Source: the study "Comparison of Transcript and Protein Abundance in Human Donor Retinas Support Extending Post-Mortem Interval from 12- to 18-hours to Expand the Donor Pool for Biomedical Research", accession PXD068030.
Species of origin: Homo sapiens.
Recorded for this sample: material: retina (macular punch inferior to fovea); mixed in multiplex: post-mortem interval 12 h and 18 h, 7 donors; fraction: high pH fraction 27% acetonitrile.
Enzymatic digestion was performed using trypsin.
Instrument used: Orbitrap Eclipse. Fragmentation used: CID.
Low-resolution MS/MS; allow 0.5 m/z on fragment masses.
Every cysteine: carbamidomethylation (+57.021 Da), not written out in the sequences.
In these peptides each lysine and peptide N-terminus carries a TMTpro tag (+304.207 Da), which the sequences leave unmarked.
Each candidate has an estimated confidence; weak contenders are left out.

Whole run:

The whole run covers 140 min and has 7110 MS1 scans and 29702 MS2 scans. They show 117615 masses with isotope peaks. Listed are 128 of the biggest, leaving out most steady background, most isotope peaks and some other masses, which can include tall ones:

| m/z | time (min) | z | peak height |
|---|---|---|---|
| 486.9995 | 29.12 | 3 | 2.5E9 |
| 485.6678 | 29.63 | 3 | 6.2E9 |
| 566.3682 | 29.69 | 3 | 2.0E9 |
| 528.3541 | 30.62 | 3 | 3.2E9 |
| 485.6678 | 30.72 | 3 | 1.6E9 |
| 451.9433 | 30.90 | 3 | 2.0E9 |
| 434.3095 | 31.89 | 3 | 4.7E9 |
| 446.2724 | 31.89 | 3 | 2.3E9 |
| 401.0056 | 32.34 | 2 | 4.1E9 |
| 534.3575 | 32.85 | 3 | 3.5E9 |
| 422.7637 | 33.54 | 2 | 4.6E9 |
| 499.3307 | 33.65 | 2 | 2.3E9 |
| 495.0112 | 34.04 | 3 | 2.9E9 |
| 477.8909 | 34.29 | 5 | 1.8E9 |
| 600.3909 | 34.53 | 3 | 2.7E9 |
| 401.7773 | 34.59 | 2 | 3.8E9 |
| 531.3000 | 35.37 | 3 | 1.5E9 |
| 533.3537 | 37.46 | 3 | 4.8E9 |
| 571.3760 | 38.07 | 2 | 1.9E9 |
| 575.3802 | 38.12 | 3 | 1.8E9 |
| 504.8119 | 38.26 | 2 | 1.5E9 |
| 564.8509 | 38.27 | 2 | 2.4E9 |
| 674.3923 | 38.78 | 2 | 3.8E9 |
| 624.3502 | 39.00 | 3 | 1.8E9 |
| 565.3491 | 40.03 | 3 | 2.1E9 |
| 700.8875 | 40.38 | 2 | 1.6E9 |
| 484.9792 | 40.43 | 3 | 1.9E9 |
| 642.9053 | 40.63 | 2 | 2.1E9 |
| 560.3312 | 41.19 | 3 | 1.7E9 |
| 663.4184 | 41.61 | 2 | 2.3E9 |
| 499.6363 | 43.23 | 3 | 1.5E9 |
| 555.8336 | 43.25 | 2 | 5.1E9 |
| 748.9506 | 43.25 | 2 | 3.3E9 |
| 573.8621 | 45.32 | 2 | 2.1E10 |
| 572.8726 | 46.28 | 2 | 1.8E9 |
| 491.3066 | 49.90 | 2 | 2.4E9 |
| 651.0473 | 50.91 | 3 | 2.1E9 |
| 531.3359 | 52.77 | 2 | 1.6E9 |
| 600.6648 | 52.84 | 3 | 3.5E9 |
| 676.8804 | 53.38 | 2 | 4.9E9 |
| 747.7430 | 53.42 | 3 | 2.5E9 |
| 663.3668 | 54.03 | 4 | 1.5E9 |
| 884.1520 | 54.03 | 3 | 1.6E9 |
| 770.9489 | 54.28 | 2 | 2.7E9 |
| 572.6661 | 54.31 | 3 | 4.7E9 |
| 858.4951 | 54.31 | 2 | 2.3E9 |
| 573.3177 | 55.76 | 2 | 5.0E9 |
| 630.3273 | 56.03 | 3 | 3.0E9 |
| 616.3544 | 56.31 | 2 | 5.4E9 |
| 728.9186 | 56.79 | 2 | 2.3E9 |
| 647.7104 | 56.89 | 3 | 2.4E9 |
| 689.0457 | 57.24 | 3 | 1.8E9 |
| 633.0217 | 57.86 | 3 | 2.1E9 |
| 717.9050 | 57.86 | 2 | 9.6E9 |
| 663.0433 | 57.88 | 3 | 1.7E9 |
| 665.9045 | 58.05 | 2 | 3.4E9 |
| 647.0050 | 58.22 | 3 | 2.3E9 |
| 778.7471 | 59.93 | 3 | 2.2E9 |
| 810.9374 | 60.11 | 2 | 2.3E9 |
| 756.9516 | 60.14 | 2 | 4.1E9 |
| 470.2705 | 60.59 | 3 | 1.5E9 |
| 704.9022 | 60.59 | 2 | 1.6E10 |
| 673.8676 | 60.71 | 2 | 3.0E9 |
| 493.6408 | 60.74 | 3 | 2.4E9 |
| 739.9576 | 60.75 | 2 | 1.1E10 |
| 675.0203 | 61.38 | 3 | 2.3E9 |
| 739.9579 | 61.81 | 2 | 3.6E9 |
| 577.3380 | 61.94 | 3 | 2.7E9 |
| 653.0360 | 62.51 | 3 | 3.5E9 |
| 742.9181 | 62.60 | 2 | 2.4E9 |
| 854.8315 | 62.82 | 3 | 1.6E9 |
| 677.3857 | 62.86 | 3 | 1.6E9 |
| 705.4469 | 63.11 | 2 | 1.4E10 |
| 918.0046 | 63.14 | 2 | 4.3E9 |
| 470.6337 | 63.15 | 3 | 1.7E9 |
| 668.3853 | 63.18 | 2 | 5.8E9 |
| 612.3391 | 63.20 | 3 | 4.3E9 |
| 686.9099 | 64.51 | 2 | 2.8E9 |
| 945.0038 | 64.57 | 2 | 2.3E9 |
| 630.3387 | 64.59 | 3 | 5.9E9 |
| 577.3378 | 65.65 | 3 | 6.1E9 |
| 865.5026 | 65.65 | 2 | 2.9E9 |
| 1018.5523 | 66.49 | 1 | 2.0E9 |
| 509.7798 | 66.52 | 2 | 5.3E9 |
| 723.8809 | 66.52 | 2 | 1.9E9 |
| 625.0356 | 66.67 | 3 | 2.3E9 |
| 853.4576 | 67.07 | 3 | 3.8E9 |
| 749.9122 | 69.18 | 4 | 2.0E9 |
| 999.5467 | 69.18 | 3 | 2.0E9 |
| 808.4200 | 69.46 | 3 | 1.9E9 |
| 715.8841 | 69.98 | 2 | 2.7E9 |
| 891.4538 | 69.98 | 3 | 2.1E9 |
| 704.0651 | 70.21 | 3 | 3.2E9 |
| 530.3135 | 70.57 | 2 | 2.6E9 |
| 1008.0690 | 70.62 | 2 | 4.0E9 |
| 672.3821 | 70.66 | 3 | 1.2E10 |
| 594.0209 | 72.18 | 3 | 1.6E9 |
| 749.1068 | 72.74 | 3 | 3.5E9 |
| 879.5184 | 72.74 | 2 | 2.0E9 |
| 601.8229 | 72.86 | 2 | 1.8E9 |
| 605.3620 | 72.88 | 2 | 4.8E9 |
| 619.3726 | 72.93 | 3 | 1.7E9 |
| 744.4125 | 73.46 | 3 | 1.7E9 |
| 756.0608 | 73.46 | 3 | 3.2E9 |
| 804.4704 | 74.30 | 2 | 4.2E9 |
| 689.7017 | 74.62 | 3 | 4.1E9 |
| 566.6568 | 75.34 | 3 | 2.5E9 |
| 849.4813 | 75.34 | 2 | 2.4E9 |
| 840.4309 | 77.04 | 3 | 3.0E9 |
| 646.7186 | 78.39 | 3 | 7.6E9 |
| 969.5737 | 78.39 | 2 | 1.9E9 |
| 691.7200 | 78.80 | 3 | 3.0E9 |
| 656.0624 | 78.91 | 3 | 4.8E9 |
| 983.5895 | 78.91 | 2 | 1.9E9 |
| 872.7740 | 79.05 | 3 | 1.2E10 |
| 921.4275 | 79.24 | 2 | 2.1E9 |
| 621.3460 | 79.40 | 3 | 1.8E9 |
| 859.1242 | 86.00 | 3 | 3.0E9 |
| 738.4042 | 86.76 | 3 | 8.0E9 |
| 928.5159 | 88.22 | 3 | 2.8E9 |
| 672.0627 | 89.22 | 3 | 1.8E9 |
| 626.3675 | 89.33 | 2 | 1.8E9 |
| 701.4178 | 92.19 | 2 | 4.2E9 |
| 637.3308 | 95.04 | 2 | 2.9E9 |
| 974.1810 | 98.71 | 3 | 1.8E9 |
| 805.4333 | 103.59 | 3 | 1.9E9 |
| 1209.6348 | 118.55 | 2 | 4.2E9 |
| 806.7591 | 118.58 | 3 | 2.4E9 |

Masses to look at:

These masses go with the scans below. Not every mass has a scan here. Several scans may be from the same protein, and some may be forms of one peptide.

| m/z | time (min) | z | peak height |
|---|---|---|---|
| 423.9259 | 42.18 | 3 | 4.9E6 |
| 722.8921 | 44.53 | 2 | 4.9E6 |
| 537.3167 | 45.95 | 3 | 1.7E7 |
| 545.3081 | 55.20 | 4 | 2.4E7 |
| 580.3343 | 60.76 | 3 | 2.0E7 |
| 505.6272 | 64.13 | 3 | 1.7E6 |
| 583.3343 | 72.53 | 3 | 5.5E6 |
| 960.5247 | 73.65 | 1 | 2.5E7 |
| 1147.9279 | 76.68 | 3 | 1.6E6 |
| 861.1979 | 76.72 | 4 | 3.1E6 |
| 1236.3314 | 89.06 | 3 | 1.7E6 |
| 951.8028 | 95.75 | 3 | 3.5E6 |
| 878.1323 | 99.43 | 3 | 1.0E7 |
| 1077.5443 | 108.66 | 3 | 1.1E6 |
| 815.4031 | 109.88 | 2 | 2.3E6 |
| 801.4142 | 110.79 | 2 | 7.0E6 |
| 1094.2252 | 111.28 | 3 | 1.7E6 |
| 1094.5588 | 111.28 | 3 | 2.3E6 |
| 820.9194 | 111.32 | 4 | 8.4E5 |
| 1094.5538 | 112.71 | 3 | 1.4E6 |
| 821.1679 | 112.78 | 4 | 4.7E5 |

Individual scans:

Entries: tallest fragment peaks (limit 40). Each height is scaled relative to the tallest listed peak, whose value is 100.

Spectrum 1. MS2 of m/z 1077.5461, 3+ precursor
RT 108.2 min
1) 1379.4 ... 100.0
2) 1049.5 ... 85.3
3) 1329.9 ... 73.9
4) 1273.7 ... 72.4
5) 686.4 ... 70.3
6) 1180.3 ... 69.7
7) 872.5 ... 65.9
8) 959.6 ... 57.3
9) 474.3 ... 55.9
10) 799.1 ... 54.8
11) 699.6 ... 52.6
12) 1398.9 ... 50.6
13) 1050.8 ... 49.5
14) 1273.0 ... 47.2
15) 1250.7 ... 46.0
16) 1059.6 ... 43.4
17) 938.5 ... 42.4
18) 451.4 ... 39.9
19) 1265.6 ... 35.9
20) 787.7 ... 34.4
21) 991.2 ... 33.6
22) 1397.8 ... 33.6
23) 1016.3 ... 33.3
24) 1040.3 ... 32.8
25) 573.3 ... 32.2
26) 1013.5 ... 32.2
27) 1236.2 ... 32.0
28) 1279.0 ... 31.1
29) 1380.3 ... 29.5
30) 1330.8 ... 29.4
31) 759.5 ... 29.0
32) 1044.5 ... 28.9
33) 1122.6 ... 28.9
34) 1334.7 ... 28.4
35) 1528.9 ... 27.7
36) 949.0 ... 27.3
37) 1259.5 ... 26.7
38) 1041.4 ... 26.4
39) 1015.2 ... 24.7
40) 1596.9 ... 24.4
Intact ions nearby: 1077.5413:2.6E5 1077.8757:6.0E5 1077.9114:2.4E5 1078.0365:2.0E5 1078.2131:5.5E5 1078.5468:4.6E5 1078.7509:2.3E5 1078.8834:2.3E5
Leading candidate: LAQAASLYQFQADANDM[Oxidation]EAWLVDALR
Confidence in the match: probable, 90%
Fragment matches: 474.3 y4; 573.3 y5; 686.4 y6; 759.5 b5; 872.5 y7; 949.0 b15^2; 959.6 b7; 991.2 y17^2; 1122.6 b8; 1180.3 b19^2; 1250.7 b9; 1273.0 b20^2; 1329.9 b21^2; 1334.7 y11; 1379.4 b22^2; 1397.8 b10; 1528.9 b25^2; 1596.9 b12

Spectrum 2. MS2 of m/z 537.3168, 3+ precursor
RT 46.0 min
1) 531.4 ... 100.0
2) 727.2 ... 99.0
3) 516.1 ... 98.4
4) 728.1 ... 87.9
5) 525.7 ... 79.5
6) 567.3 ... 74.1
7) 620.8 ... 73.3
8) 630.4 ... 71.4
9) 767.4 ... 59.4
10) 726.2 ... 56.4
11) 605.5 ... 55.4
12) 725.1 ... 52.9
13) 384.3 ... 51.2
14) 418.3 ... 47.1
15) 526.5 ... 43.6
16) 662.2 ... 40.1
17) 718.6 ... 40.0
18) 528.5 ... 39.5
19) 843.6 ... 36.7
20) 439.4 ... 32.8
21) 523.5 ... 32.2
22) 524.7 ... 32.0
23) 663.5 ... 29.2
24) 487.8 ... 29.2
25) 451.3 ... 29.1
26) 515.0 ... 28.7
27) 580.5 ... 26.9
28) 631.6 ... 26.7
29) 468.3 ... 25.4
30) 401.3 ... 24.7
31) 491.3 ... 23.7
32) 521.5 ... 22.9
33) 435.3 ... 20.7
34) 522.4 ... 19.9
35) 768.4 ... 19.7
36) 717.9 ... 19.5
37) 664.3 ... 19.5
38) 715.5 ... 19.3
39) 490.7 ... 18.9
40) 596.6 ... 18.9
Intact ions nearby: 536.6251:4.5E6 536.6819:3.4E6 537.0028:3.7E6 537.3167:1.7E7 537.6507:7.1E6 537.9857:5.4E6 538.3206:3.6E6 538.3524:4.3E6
Leading candidate: LLPSQHNDIIR
Confidence in the match: confident, 99%
Fragment matches: 384.3 y6^2; 401.3 y3; 418.3 b1; 490.7 b6^2; 531.4 b2; 605.5 b8^2; 630.4 y5; 631.6 y5 M+1; 662.2 b9^2; 715.5 b4; 718.6 b10^2; 767.4 y6; 768.4 y6 M+1; 843.6 b5

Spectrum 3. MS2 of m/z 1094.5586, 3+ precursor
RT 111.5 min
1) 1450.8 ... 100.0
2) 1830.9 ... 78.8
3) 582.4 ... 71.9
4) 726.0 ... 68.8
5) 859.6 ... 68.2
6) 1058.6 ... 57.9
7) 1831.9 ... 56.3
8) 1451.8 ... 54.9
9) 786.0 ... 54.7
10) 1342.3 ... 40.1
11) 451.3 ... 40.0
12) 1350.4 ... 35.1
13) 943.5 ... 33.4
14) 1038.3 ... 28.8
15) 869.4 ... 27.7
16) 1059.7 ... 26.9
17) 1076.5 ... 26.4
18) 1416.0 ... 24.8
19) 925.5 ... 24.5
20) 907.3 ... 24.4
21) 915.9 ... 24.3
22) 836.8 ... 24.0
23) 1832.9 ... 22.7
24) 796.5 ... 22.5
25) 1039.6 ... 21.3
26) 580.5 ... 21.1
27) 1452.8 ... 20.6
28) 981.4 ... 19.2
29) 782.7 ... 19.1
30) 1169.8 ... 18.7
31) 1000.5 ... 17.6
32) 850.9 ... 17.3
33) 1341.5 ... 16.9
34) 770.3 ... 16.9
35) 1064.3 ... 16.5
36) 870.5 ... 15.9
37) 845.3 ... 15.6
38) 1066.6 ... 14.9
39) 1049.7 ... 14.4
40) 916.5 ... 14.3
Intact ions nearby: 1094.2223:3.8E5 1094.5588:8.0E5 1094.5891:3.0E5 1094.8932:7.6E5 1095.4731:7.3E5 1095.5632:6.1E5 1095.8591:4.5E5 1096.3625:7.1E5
Leading candidate: VFQTYDPEDNGFIPDSLLEDVMK selected as M+1
Confidence in the match: probable, 90%
Fragment matches: 451.3 y1; 582.4 y2; 726.0 y10^2; 782.7 y11^2; 786.0 b11^2; 796.5 y4; 850.9 b12-H2O^2 or b12-NH3^2; 859.6 b12^2; 915.9 b13^2; 925.5 y5; 943.5 b5; 1058.6 b6; 1059.7 b6 M+1; 1169.8 y18^2 or b18-H2O^2; 1350.4 b21^2; 1416.0 b22^2; 1450.8 y10; 1451.8 y10 M+1; 1830.9 b13; 1831.9 b13 M+1

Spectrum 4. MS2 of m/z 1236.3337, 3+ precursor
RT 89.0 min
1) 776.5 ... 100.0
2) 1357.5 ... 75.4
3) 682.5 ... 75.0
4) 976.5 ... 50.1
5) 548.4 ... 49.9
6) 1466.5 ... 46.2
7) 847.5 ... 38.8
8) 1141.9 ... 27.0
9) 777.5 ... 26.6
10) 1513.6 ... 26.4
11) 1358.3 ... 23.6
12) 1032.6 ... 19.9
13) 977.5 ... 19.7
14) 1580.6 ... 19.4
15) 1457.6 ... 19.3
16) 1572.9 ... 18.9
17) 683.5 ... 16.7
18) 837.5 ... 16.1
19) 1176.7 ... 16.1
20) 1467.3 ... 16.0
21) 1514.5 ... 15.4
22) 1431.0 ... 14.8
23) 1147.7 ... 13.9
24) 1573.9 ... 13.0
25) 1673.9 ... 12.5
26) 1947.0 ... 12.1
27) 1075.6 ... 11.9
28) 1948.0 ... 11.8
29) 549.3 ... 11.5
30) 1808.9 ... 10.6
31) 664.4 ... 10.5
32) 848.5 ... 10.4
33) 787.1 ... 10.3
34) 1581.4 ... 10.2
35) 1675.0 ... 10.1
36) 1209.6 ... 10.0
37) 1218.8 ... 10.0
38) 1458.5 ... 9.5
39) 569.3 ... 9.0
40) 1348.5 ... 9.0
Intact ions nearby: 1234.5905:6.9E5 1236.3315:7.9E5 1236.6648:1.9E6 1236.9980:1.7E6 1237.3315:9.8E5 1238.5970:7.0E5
Leading candidate: YTLPPGVDPTQVSSSLSPEGTLTVEAPMPK
Confidence in the match: probable, 90%
Fragment matches: 548.4 y2; 549.3 y2 M+1; 569.3 b2; 664.4 b3-H2O; 682.5 b3; 683.5 b3 M+1; 776.5 y4; 777.5 y4 M+1; 787.1 b12^2; 837.5 y13^2; 847.5 y5; 848.5 y5 M+1; 976.5 y6; 977.5 y6 M+1; 1032.6 b7; 1075.6 y7; 1147.7 b8; 1176.7 y8; 1209.6 b21^2; 1357.5 b24-H2O^2; 1431.0 b25^2; 1457.6 b26-H2O^2; 1466.5 b26^2; 1513.6 y27^2; 1572.9 b12; 1573.9 b12 M+1; 1580.6 b28^2; 1673.9 y13; 1675.0 y13 M+1; 1947.0 b16; 1948.0 b16 M+1

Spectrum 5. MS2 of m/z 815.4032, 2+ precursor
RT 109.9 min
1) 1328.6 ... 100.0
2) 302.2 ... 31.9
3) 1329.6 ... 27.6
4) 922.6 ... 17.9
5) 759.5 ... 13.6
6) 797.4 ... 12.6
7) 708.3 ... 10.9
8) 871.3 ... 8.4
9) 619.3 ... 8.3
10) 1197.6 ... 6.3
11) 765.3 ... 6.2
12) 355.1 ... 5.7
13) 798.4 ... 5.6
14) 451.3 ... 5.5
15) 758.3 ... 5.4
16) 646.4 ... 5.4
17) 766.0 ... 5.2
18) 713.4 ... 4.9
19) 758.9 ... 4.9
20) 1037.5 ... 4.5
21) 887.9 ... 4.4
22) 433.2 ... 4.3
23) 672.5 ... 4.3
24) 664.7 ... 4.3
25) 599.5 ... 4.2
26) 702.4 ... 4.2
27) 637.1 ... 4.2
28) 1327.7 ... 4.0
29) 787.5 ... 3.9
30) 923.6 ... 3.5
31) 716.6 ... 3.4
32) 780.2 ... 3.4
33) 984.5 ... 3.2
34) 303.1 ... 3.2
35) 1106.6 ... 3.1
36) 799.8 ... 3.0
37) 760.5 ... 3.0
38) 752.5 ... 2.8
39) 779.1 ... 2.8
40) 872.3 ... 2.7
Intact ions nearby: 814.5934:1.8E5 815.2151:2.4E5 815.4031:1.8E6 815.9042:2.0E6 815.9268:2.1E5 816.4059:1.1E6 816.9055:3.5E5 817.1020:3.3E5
Leading candidate: DLLLYDCMPW
Confidence in the match: confident, 99%
Fragment matches: 302.2 y2; 433.2 y3; 646.4 b3; 708.3 y5; 759.5 b4; 760.5 b4 M+1; 871.3 y6; 872.3 y6 M+1; 922.6 b5; 923.6 b5 M+1; 984.5 y7; 1037.5 b6; 1197.6 b7; 1328.6 b8; 1329.6 b8 M+1

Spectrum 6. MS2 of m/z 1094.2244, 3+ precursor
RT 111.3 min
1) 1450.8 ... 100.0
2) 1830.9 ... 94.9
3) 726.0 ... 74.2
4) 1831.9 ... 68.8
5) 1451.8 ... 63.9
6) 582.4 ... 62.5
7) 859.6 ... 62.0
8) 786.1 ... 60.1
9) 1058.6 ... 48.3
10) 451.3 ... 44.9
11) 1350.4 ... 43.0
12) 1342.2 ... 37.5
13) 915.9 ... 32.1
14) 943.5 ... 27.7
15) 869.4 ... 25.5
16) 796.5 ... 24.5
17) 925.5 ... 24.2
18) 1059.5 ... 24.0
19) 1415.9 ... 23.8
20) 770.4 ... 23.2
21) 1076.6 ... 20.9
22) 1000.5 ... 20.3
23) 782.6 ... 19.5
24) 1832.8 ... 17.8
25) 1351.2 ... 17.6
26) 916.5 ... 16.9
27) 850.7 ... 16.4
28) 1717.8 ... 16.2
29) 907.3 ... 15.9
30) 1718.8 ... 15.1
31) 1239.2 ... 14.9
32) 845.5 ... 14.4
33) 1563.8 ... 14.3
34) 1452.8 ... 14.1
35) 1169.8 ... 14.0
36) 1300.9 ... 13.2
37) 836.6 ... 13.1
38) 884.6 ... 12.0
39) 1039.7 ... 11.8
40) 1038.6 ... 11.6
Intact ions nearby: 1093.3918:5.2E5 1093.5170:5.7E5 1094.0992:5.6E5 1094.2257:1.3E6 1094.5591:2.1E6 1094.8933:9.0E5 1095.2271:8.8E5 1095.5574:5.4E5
Leading candidate: VFQTYDPEDNGFIPDSLLEDVMK
Confidence in the match: probable, 90%
Fragment matches: 451.3 y1; 582.4 y2; 726.0 y10^2; 782.6 y11^2; 786.1 b11^2; 796.5 y4; 859.6 b12^2; 884.6 y13^2; 915.9 b13^2; 925.5 y5; 943.5 b5; 1038.6 y6; 1058.6 b6; 1059.5 b6 M+1; 1169.8 y18^2 or b18-H2O^2; 1300.9 b20^2; 1350.4 b21^2; 1415.9 b22^2; 1450.8 y10; 1451.8 y10 M+1; 1563.8 y11; 1717.8 b12; 1718.8 b12 M+1; 1830.9 b13; 1831.9 b13 M+1

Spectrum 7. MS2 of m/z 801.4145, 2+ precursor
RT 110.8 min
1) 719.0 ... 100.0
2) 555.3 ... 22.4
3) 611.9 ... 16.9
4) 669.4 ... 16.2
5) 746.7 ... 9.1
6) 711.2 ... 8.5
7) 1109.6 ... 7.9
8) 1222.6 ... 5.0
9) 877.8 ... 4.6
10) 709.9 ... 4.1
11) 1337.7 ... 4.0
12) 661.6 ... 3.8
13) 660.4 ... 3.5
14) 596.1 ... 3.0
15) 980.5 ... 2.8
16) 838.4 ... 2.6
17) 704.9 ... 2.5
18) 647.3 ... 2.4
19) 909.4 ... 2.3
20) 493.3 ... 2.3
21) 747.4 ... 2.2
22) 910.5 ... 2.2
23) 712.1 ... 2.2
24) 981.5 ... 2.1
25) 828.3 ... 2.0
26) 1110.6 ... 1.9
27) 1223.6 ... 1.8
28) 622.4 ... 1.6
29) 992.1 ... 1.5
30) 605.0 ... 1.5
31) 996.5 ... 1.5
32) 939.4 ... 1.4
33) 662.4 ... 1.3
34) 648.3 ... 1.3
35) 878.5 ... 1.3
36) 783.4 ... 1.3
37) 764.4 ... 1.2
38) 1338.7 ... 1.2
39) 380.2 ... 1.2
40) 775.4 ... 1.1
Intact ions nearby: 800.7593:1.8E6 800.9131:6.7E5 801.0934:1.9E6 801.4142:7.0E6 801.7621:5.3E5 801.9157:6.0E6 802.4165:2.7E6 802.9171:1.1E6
Leading candidate: WMSETGIIDVF
Confidence in the match: probable, 90%
Fragment matches: 380.2 y3; 493.3 y4; 622.4 b2; 838.4 b4; 939.4 b5; 980.5 y9; 981.5 y9 M+1; 996.5 b6; 1109.6 b7; 1110.6 b7 M+1; 1222.6 b8; 1223.6 b8 M+1; 1337.7 b9; 1338.7 b9 M+1

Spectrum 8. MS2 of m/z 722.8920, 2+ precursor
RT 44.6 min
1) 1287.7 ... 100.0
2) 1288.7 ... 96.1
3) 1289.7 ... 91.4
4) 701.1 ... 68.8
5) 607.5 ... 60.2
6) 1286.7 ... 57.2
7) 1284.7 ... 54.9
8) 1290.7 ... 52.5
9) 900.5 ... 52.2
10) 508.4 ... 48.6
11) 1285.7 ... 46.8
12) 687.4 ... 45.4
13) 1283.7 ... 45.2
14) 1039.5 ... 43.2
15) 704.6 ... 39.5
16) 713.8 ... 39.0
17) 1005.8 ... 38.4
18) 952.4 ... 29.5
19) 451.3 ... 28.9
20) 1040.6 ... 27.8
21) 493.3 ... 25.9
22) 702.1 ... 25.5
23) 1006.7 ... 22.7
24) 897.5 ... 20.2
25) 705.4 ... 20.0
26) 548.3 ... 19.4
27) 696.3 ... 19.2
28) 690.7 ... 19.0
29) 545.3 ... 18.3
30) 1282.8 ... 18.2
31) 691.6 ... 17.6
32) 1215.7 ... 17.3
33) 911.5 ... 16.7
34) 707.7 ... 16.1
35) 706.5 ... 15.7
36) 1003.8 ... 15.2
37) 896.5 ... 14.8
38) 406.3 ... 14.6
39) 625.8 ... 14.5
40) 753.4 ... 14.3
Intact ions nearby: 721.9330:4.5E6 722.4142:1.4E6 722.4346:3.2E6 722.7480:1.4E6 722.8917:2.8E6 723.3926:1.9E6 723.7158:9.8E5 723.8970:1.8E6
Leading candidate: TSPYFPTTAR
Confidence in the match: probable, 90%
Fragment matches: 406.3 b1; 493.3 b2; 545.3 y5; 713.8 p-H2O^2; 753.4 b4; 900.5 b5; 952.4 y8; 1039.5 y9; 1040.6 y9 M+1

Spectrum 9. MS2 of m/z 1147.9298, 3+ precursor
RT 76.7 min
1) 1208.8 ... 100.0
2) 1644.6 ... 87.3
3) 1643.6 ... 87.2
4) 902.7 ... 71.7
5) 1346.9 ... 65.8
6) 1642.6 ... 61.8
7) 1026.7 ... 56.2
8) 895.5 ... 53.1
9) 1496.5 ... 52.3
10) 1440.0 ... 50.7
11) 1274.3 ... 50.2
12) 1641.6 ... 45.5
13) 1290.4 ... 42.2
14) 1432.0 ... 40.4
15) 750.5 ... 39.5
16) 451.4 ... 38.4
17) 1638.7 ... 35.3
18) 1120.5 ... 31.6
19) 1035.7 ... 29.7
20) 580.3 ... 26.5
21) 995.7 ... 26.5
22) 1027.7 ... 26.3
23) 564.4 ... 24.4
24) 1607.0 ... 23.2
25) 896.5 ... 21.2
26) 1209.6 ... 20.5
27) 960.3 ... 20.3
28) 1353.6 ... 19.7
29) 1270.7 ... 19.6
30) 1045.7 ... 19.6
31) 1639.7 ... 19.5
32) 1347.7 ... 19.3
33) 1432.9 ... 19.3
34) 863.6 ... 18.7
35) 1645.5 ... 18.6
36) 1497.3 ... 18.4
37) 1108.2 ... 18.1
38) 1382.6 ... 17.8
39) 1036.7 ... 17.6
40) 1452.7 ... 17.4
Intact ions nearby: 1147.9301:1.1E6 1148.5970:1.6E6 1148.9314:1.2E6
Leading candidate: CDVTDNQSEVADKTEDYLWLK
Confidence in the match: confident, 99%
Fragment matches: 451.4 y1; 564.4 y2; 580.3 b2; 750.5 y3; 863.6 y4; 895.5 b5; 896.5 b5 M+1; 902.7 y9^2; 960.3 y10^2; 995.7 y11^2; 1026.7 y5; 1027.7 y5 M+1; 1120.5 b7-NH3; 1208.8 b16^2; 1270.7 y7; 1274.3 y16^2; 1290.4 b17^2; 1346.9 b18^2; 1353.6 b9; 1382.6 y18^2; 1432.0 y19^2; 1440.0 b19^2; 1452.7 b10; 1496.5 b20^2; 1638.7 b12; 1639.7 b12 M+1

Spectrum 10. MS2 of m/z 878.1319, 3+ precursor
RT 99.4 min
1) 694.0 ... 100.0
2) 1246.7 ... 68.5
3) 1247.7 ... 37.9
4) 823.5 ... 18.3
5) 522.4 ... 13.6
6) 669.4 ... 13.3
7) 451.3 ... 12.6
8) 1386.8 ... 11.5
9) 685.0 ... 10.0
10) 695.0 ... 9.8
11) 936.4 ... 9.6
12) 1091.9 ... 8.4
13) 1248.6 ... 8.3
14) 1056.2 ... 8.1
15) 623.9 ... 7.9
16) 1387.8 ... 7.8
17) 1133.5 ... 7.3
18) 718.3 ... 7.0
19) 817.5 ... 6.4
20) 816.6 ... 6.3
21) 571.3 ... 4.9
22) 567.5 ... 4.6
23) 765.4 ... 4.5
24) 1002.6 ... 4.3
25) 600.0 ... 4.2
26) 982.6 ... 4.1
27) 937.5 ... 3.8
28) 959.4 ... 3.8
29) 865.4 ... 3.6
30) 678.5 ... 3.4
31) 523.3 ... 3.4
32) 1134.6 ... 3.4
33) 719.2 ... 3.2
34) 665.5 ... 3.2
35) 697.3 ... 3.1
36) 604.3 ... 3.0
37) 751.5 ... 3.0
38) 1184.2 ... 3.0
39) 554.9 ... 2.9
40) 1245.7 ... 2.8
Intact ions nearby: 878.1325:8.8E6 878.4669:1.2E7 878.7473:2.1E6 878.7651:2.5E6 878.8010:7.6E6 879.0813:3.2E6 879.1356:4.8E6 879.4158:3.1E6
Leading candidate: WELLDDGIPGTEGEFFAK
Confidence in the match: probable, 90%
Fragment matches: 451.3 y1; 522.4 y2; 523.3 y2 M+1; 669.4 y3; 685.0 y10-H2O^2; 694.0 y10^2; 751.5 b11^2; 816.6 y4; 982.6 b15^2; 1002.6 y6; 1056.2 b16^2; 1091.9 b17^2; 1133.5 b7; 1134.6 b7 M+1; 1246.7 b8; 1247.7 b8 M+1; 1386.8 y10; 1387.8 y10 M+1

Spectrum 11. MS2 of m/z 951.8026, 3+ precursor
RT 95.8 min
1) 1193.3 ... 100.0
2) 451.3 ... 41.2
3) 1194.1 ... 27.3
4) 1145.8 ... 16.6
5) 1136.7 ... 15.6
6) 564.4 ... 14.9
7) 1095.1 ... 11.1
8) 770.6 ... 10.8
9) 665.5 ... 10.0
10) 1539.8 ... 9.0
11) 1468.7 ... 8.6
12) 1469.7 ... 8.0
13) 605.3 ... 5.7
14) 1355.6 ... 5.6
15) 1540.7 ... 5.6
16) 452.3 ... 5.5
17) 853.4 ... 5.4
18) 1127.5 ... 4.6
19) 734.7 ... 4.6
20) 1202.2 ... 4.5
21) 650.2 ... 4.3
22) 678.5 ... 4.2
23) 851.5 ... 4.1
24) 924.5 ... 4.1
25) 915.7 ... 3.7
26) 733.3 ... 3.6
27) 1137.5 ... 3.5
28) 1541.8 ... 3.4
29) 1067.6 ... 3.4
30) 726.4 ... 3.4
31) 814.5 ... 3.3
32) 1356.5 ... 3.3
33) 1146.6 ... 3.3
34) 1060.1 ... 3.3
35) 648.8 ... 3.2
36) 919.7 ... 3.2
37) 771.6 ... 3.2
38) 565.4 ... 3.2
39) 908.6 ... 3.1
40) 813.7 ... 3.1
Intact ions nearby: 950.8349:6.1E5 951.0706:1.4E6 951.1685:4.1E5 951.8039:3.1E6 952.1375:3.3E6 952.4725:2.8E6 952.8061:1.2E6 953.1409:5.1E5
Leading candidate: WNPFDDFEIASCSEDATIK
Confidence in the match: confident, 99%
Fragment matches: 451.3 y1; 452.3 y1 M+1; 564.4 y2; 565.4 y2 M+1; 605.3 b2; 648.8 y9-H2O^2; 665.5 y3; 770.6 b10^2; 814.5 y12^2; 851.5 y5; 1067.6 y7; 1095.1 b16^2; 1136.7 b17-H2O^2; 1145.8 b17^2; 1193.3 b18-H2O^2; 1202.2 b18^2; 1355.6 b8; 1356.5 b8 M+1; 1468.7 b9; 1469.7 b9 M+1; 1539.8 b10; 1540.7 b10 M+1

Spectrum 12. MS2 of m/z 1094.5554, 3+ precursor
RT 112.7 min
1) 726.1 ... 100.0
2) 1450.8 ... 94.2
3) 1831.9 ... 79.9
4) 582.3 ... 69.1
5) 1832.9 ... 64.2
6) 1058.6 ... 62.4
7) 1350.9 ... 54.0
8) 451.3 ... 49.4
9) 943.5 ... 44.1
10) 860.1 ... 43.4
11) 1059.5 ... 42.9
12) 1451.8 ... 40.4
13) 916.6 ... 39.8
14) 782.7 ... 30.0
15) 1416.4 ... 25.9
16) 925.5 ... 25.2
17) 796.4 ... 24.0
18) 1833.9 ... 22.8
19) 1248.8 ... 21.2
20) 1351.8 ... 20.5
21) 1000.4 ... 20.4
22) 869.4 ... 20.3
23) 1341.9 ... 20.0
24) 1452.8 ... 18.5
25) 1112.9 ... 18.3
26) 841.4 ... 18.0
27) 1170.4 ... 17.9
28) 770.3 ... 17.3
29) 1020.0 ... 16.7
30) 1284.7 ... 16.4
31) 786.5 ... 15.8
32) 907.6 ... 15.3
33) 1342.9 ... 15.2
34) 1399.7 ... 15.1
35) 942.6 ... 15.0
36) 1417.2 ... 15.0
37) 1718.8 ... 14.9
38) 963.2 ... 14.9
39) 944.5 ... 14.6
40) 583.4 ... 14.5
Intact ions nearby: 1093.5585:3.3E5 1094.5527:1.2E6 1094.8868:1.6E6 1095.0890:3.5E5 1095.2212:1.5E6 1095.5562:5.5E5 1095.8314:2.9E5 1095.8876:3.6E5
Against scan 6, the neutral mass is about 0.99 Da heavier. Recurring here: scan 6's b22^2, y1, y2, y4, y5, y10, y10^2 and y11^2.
Leading candidate: VFQTYDPEDN[Deamidated]GFIPDSLLEDVMK
Confidence in the match: probable, 85%
Lower-ranked matches: anything else (unlikely, 15%)
Fragment matches: 451.3 y1; 582.3 y2; 583.4 y2 M+1; 726.1 y10^2; 782.7 y11^2; 786.5 b11^2; 796.4 y4; 860.1 b12^2; 907.6 b13-H2O^2; 916.6 b13^2; 925.5 y5; 943.5 b5; 944.5 b5 M+1; 1058.6 b6; 1059.5 b6 M+1; 1112.9 y17^2; 1170.4 y18^2 or b18-H2O^2; 1284.7 b8; 1350.9 b21^2; 1399.7 b9; 1416.4 b22^2; 1450.8 y10; 1451.8 y10 M+1; 1718.8 b12; 1831.9 b13; 1832.9 b13 M+1

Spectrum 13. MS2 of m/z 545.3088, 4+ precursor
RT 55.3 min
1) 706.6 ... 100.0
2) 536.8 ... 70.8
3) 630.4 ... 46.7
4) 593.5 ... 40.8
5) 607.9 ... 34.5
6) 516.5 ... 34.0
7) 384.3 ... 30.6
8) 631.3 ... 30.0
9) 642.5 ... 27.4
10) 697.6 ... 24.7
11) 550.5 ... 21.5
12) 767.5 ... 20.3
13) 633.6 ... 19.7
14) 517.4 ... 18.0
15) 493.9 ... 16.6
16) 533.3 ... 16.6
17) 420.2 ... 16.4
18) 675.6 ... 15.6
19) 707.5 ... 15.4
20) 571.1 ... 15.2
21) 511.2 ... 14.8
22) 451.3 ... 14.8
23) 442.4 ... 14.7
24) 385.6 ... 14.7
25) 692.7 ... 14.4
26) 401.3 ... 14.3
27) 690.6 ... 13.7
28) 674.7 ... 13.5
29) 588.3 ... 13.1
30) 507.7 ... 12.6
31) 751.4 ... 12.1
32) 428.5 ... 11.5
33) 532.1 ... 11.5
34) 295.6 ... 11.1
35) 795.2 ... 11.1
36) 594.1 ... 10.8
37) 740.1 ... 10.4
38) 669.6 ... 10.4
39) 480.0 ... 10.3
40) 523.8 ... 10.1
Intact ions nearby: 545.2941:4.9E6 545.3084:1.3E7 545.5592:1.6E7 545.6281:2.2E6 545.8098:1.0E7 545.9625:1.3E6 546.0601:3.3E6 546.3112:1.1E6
Compared with scan 2, the neutral mass is about 568.28 Da heavier. Recurring here: that scan's y3, y5 and y6.
Leading candidate: REPWLLPSQHNDIIR
Confidence in the match: confident, 99%
Fragment matches: 384.3 y6^2 or y3-NH3; 401.3 y3; 493.9 b5^2; 516.5 y4; 550.5 b6^2; 593.5 b12^3; 630.4 y5; 642.5 b8^2; 706.6 b9^2; 767.5 y6; 795.2 y13^2

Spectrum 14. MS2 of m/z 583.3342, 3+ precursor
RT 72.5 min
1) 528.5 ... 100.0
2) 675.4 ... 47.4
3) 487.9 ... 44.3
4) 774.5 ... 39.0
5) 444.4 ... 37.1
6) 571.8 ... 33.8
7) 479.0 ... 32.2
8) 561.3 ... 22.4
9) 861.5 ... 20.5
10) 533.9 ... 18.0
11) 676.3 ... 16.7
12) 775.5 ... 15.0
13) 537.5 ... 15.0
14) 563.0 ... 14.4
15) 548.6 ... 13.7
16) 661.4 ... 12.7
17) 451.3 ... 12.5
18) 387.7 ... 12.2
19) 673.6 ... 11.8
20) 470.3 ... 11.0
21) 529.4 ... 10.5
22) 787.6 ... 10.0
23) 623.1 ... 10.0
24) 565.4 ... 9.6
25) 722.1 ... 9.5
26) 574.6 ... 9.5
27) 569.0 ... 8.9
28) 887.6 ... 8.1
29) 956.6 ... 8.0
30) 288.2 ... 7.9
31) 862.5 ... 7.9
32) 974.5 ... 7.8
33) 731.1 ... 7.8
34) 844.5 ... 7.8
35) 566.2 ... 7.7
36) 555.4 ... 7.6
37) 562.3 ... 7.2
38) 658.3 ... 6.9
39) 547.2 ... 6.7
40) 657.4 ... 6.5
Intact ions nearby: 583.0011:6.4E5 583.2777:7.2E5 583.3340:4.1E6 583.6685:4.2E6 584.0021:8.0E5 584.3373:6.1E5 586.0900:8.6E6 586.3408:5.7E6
Leading candidate: LGDAILSVNGTDLR
Confidence in the match: confident, 99%
Fragment matches: 288.2 y2; 387.7 y7^2; 444.4 b6^2; 479.0 b7-H2O^2 or y9-H2O^2; 487.9 y9^2 or b7^2; 528.5 b8-H2O^2; 537.5 b8^2; 561.3 y5; 623.1 b10^2; 658.3 y6-NH3; 661.4 b4; 673.6 b11^2; 675.4 y6; 676.3 y6 M+1; 722.1 b12-H2O^2; 731.1 b12^2; 774.5 b5 or y7; 787.6 b13^2; 844.5 y8-NH3; 861.5 y8; 862.5 y8 M+1; 887.6 b6; 956.6 b7-H2O or y9-H2O

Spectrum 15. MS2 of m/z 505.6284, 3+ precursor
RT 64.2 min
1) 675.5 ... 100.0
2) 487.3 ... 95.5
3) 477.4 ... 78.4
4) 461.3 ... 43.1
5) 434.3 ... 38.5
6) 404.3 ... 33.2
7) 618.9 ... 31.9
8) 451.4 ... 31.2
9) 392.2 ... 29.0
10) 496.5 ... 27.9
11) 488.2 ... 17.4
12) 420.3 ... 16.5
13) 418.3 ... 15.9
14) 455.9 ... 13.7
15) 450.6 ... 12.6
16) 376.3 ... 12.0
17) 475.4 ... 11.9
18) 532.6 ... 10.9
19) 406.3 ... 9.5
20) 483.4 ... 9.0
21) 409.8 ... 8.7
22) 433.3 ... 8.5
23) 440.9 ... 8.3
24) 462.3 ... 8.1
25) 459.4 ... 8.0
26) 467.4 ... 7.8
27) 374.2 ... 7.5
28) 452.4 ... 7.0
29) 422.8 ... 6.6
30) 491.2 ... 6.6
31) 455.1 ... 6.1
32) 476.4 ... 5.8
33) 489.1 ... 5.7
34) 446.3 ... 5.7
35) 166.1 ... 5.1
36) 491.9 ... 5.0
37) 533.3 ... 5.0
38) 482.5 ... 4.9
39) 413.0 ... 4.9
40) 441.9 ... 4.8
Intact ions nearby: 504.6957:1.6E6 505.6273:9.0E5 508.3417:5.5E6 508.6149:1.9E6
Leading candidate: no reliable match

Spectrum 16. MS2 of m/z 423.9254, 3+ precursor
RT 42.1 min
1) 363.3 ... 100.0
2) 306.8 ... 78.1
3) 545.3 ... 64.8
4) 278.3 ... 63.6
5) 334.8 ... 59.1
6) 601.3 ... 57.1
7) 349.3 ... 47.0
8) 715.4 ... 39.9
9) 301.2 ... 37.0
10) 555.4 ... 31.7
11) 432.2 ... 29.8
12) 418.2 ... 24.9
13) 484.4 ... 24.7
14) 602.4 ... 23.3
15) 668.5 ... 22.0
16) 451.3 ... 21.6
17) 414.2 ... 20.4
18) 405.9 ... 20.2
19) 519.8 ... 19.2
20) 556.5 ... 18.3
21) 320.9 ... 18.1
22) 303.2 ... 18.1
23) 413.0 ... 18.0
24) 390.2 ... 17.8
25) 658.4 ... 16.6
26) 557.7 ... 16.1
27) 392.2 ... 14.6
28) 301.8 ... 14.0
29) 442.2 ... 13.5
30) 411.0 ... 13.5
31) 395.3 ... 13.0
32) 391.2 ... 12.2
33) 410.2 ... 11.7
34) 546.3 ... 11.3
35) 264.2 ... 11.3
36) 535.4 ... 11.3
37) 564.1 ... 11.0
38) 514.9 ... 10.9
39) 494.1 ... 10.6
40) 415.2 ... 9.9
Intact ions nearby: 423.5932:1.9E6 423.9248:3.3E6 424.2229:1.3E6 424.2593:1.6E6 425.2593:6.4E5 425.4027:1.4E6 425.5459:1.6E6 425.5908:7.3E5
Leading candidate: IHGLLEAGR
Confidence in the match: confident, 99%
Fragment matches: 278.3 b2^2; 303.2 y3; 306.8 b3^2; 363.3 b4^2; 411.0 b5-H2O^2; 432.2 y4; 484.4 b6^2; 519.8 b7^2; 545.3 y5; 546.3 y5 M+1; 555.4 b2; 658.4 y6; 715.4 y7

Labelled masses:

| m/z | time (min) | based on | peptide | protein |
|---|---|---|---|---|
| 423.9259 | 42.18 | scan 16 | IHGLLEAGR | SPTBN2 |
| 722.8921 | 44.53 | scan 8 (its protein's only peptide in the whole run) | TSPYFPTTAR | SLC4A4 (rests on one peptide) |
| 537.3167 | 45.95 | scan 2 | LLPSQHNDIIR | GANAB |
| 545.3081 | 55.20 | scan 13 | REPWLLPSQHNDIIR | GANAB |
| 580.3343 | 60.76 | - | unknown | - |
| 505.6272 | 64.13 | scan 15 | unknown | - |
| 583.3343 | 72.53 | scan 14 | LGDAILSVNGTDLR | SNTB2 |
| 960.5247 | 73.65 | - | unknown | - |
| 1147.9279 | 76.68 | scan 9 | CDVTDNQSEVADKTEDYLWLK | NUP93 |
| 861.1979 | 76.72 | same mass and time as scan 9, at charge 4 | CDVTDNQSEVADKTEDYLWLK | NUP93 |
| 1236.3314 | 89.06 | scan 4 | YTLPPGVDPTQVSSSLSPEGTLTVEAPMPK | HSPB1 |
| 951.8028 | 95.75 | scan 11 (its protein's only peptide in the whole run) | WNPFDDFEIASCSEDATIK | CORO2A (rests on one peptide) |
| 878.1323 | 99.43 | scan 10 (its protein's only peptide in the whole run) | WELLDDGIPGTEGEFFAK | IGSF9B (rests on one peptide) |
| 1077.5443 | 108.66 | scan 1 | LAQAASLYQFQADANDM[Oxidation]EAWLVDALR | SPTBN2 |
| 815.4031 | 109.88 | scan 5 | DLLLYDCMPW | SNTB2 |
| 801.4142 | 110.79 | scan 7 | WMSETGIIDVF | GANAB |
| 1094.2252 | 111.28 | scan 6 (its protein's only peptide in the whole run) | VFQTYDPEDNGFIPDSLLEDVMK | MINDY3 (rests on one peptide) |
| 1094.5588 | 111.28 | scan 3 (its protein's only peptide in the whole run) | VFQTYDPEDNGFIPDSLLEDVMK selected as M+1 | MINDY3 (rests on one peptide) |
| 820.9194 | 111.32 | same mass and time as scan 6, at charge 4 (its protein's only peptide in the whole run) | VFQTYDPEDNGFIPDSLLEDVMK | MINDY3 (rests on one peptide) |
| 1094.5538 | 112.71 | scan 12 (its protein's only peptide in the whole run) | VFQTYDPEDN[Deamidated]GFIPDSLLEDVMK | MINDY3 (rests on one peptide) |
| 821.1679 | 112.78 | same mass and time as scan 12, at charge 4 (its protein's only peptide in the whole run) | VFQTYDPEDN[Deamidated]GFIPDSLLEDVMK | MINDY3 (rests on one peptide) |

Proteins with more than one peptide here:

- Scans 1 and 16: 2 peptides of Spectrin beta chain, non-erythrocytic 2 (SPTBN2, O15020). These scans cover residues 743-768 and 1228-1236 of its 2390 residues.
- Scans 2, 7 and 13: 3 peptides of Neutral alpha-glucosidase AB (GANAB, Q14697). These scans cover residues 355-365 and 684-698 of its 944 residues.
- Scans 5 and 14: 2 peptides of Beta-2-syntrophin (SNTB2, Q13425). These scans cover residues 159-172 and 356-365 of its 540 residues.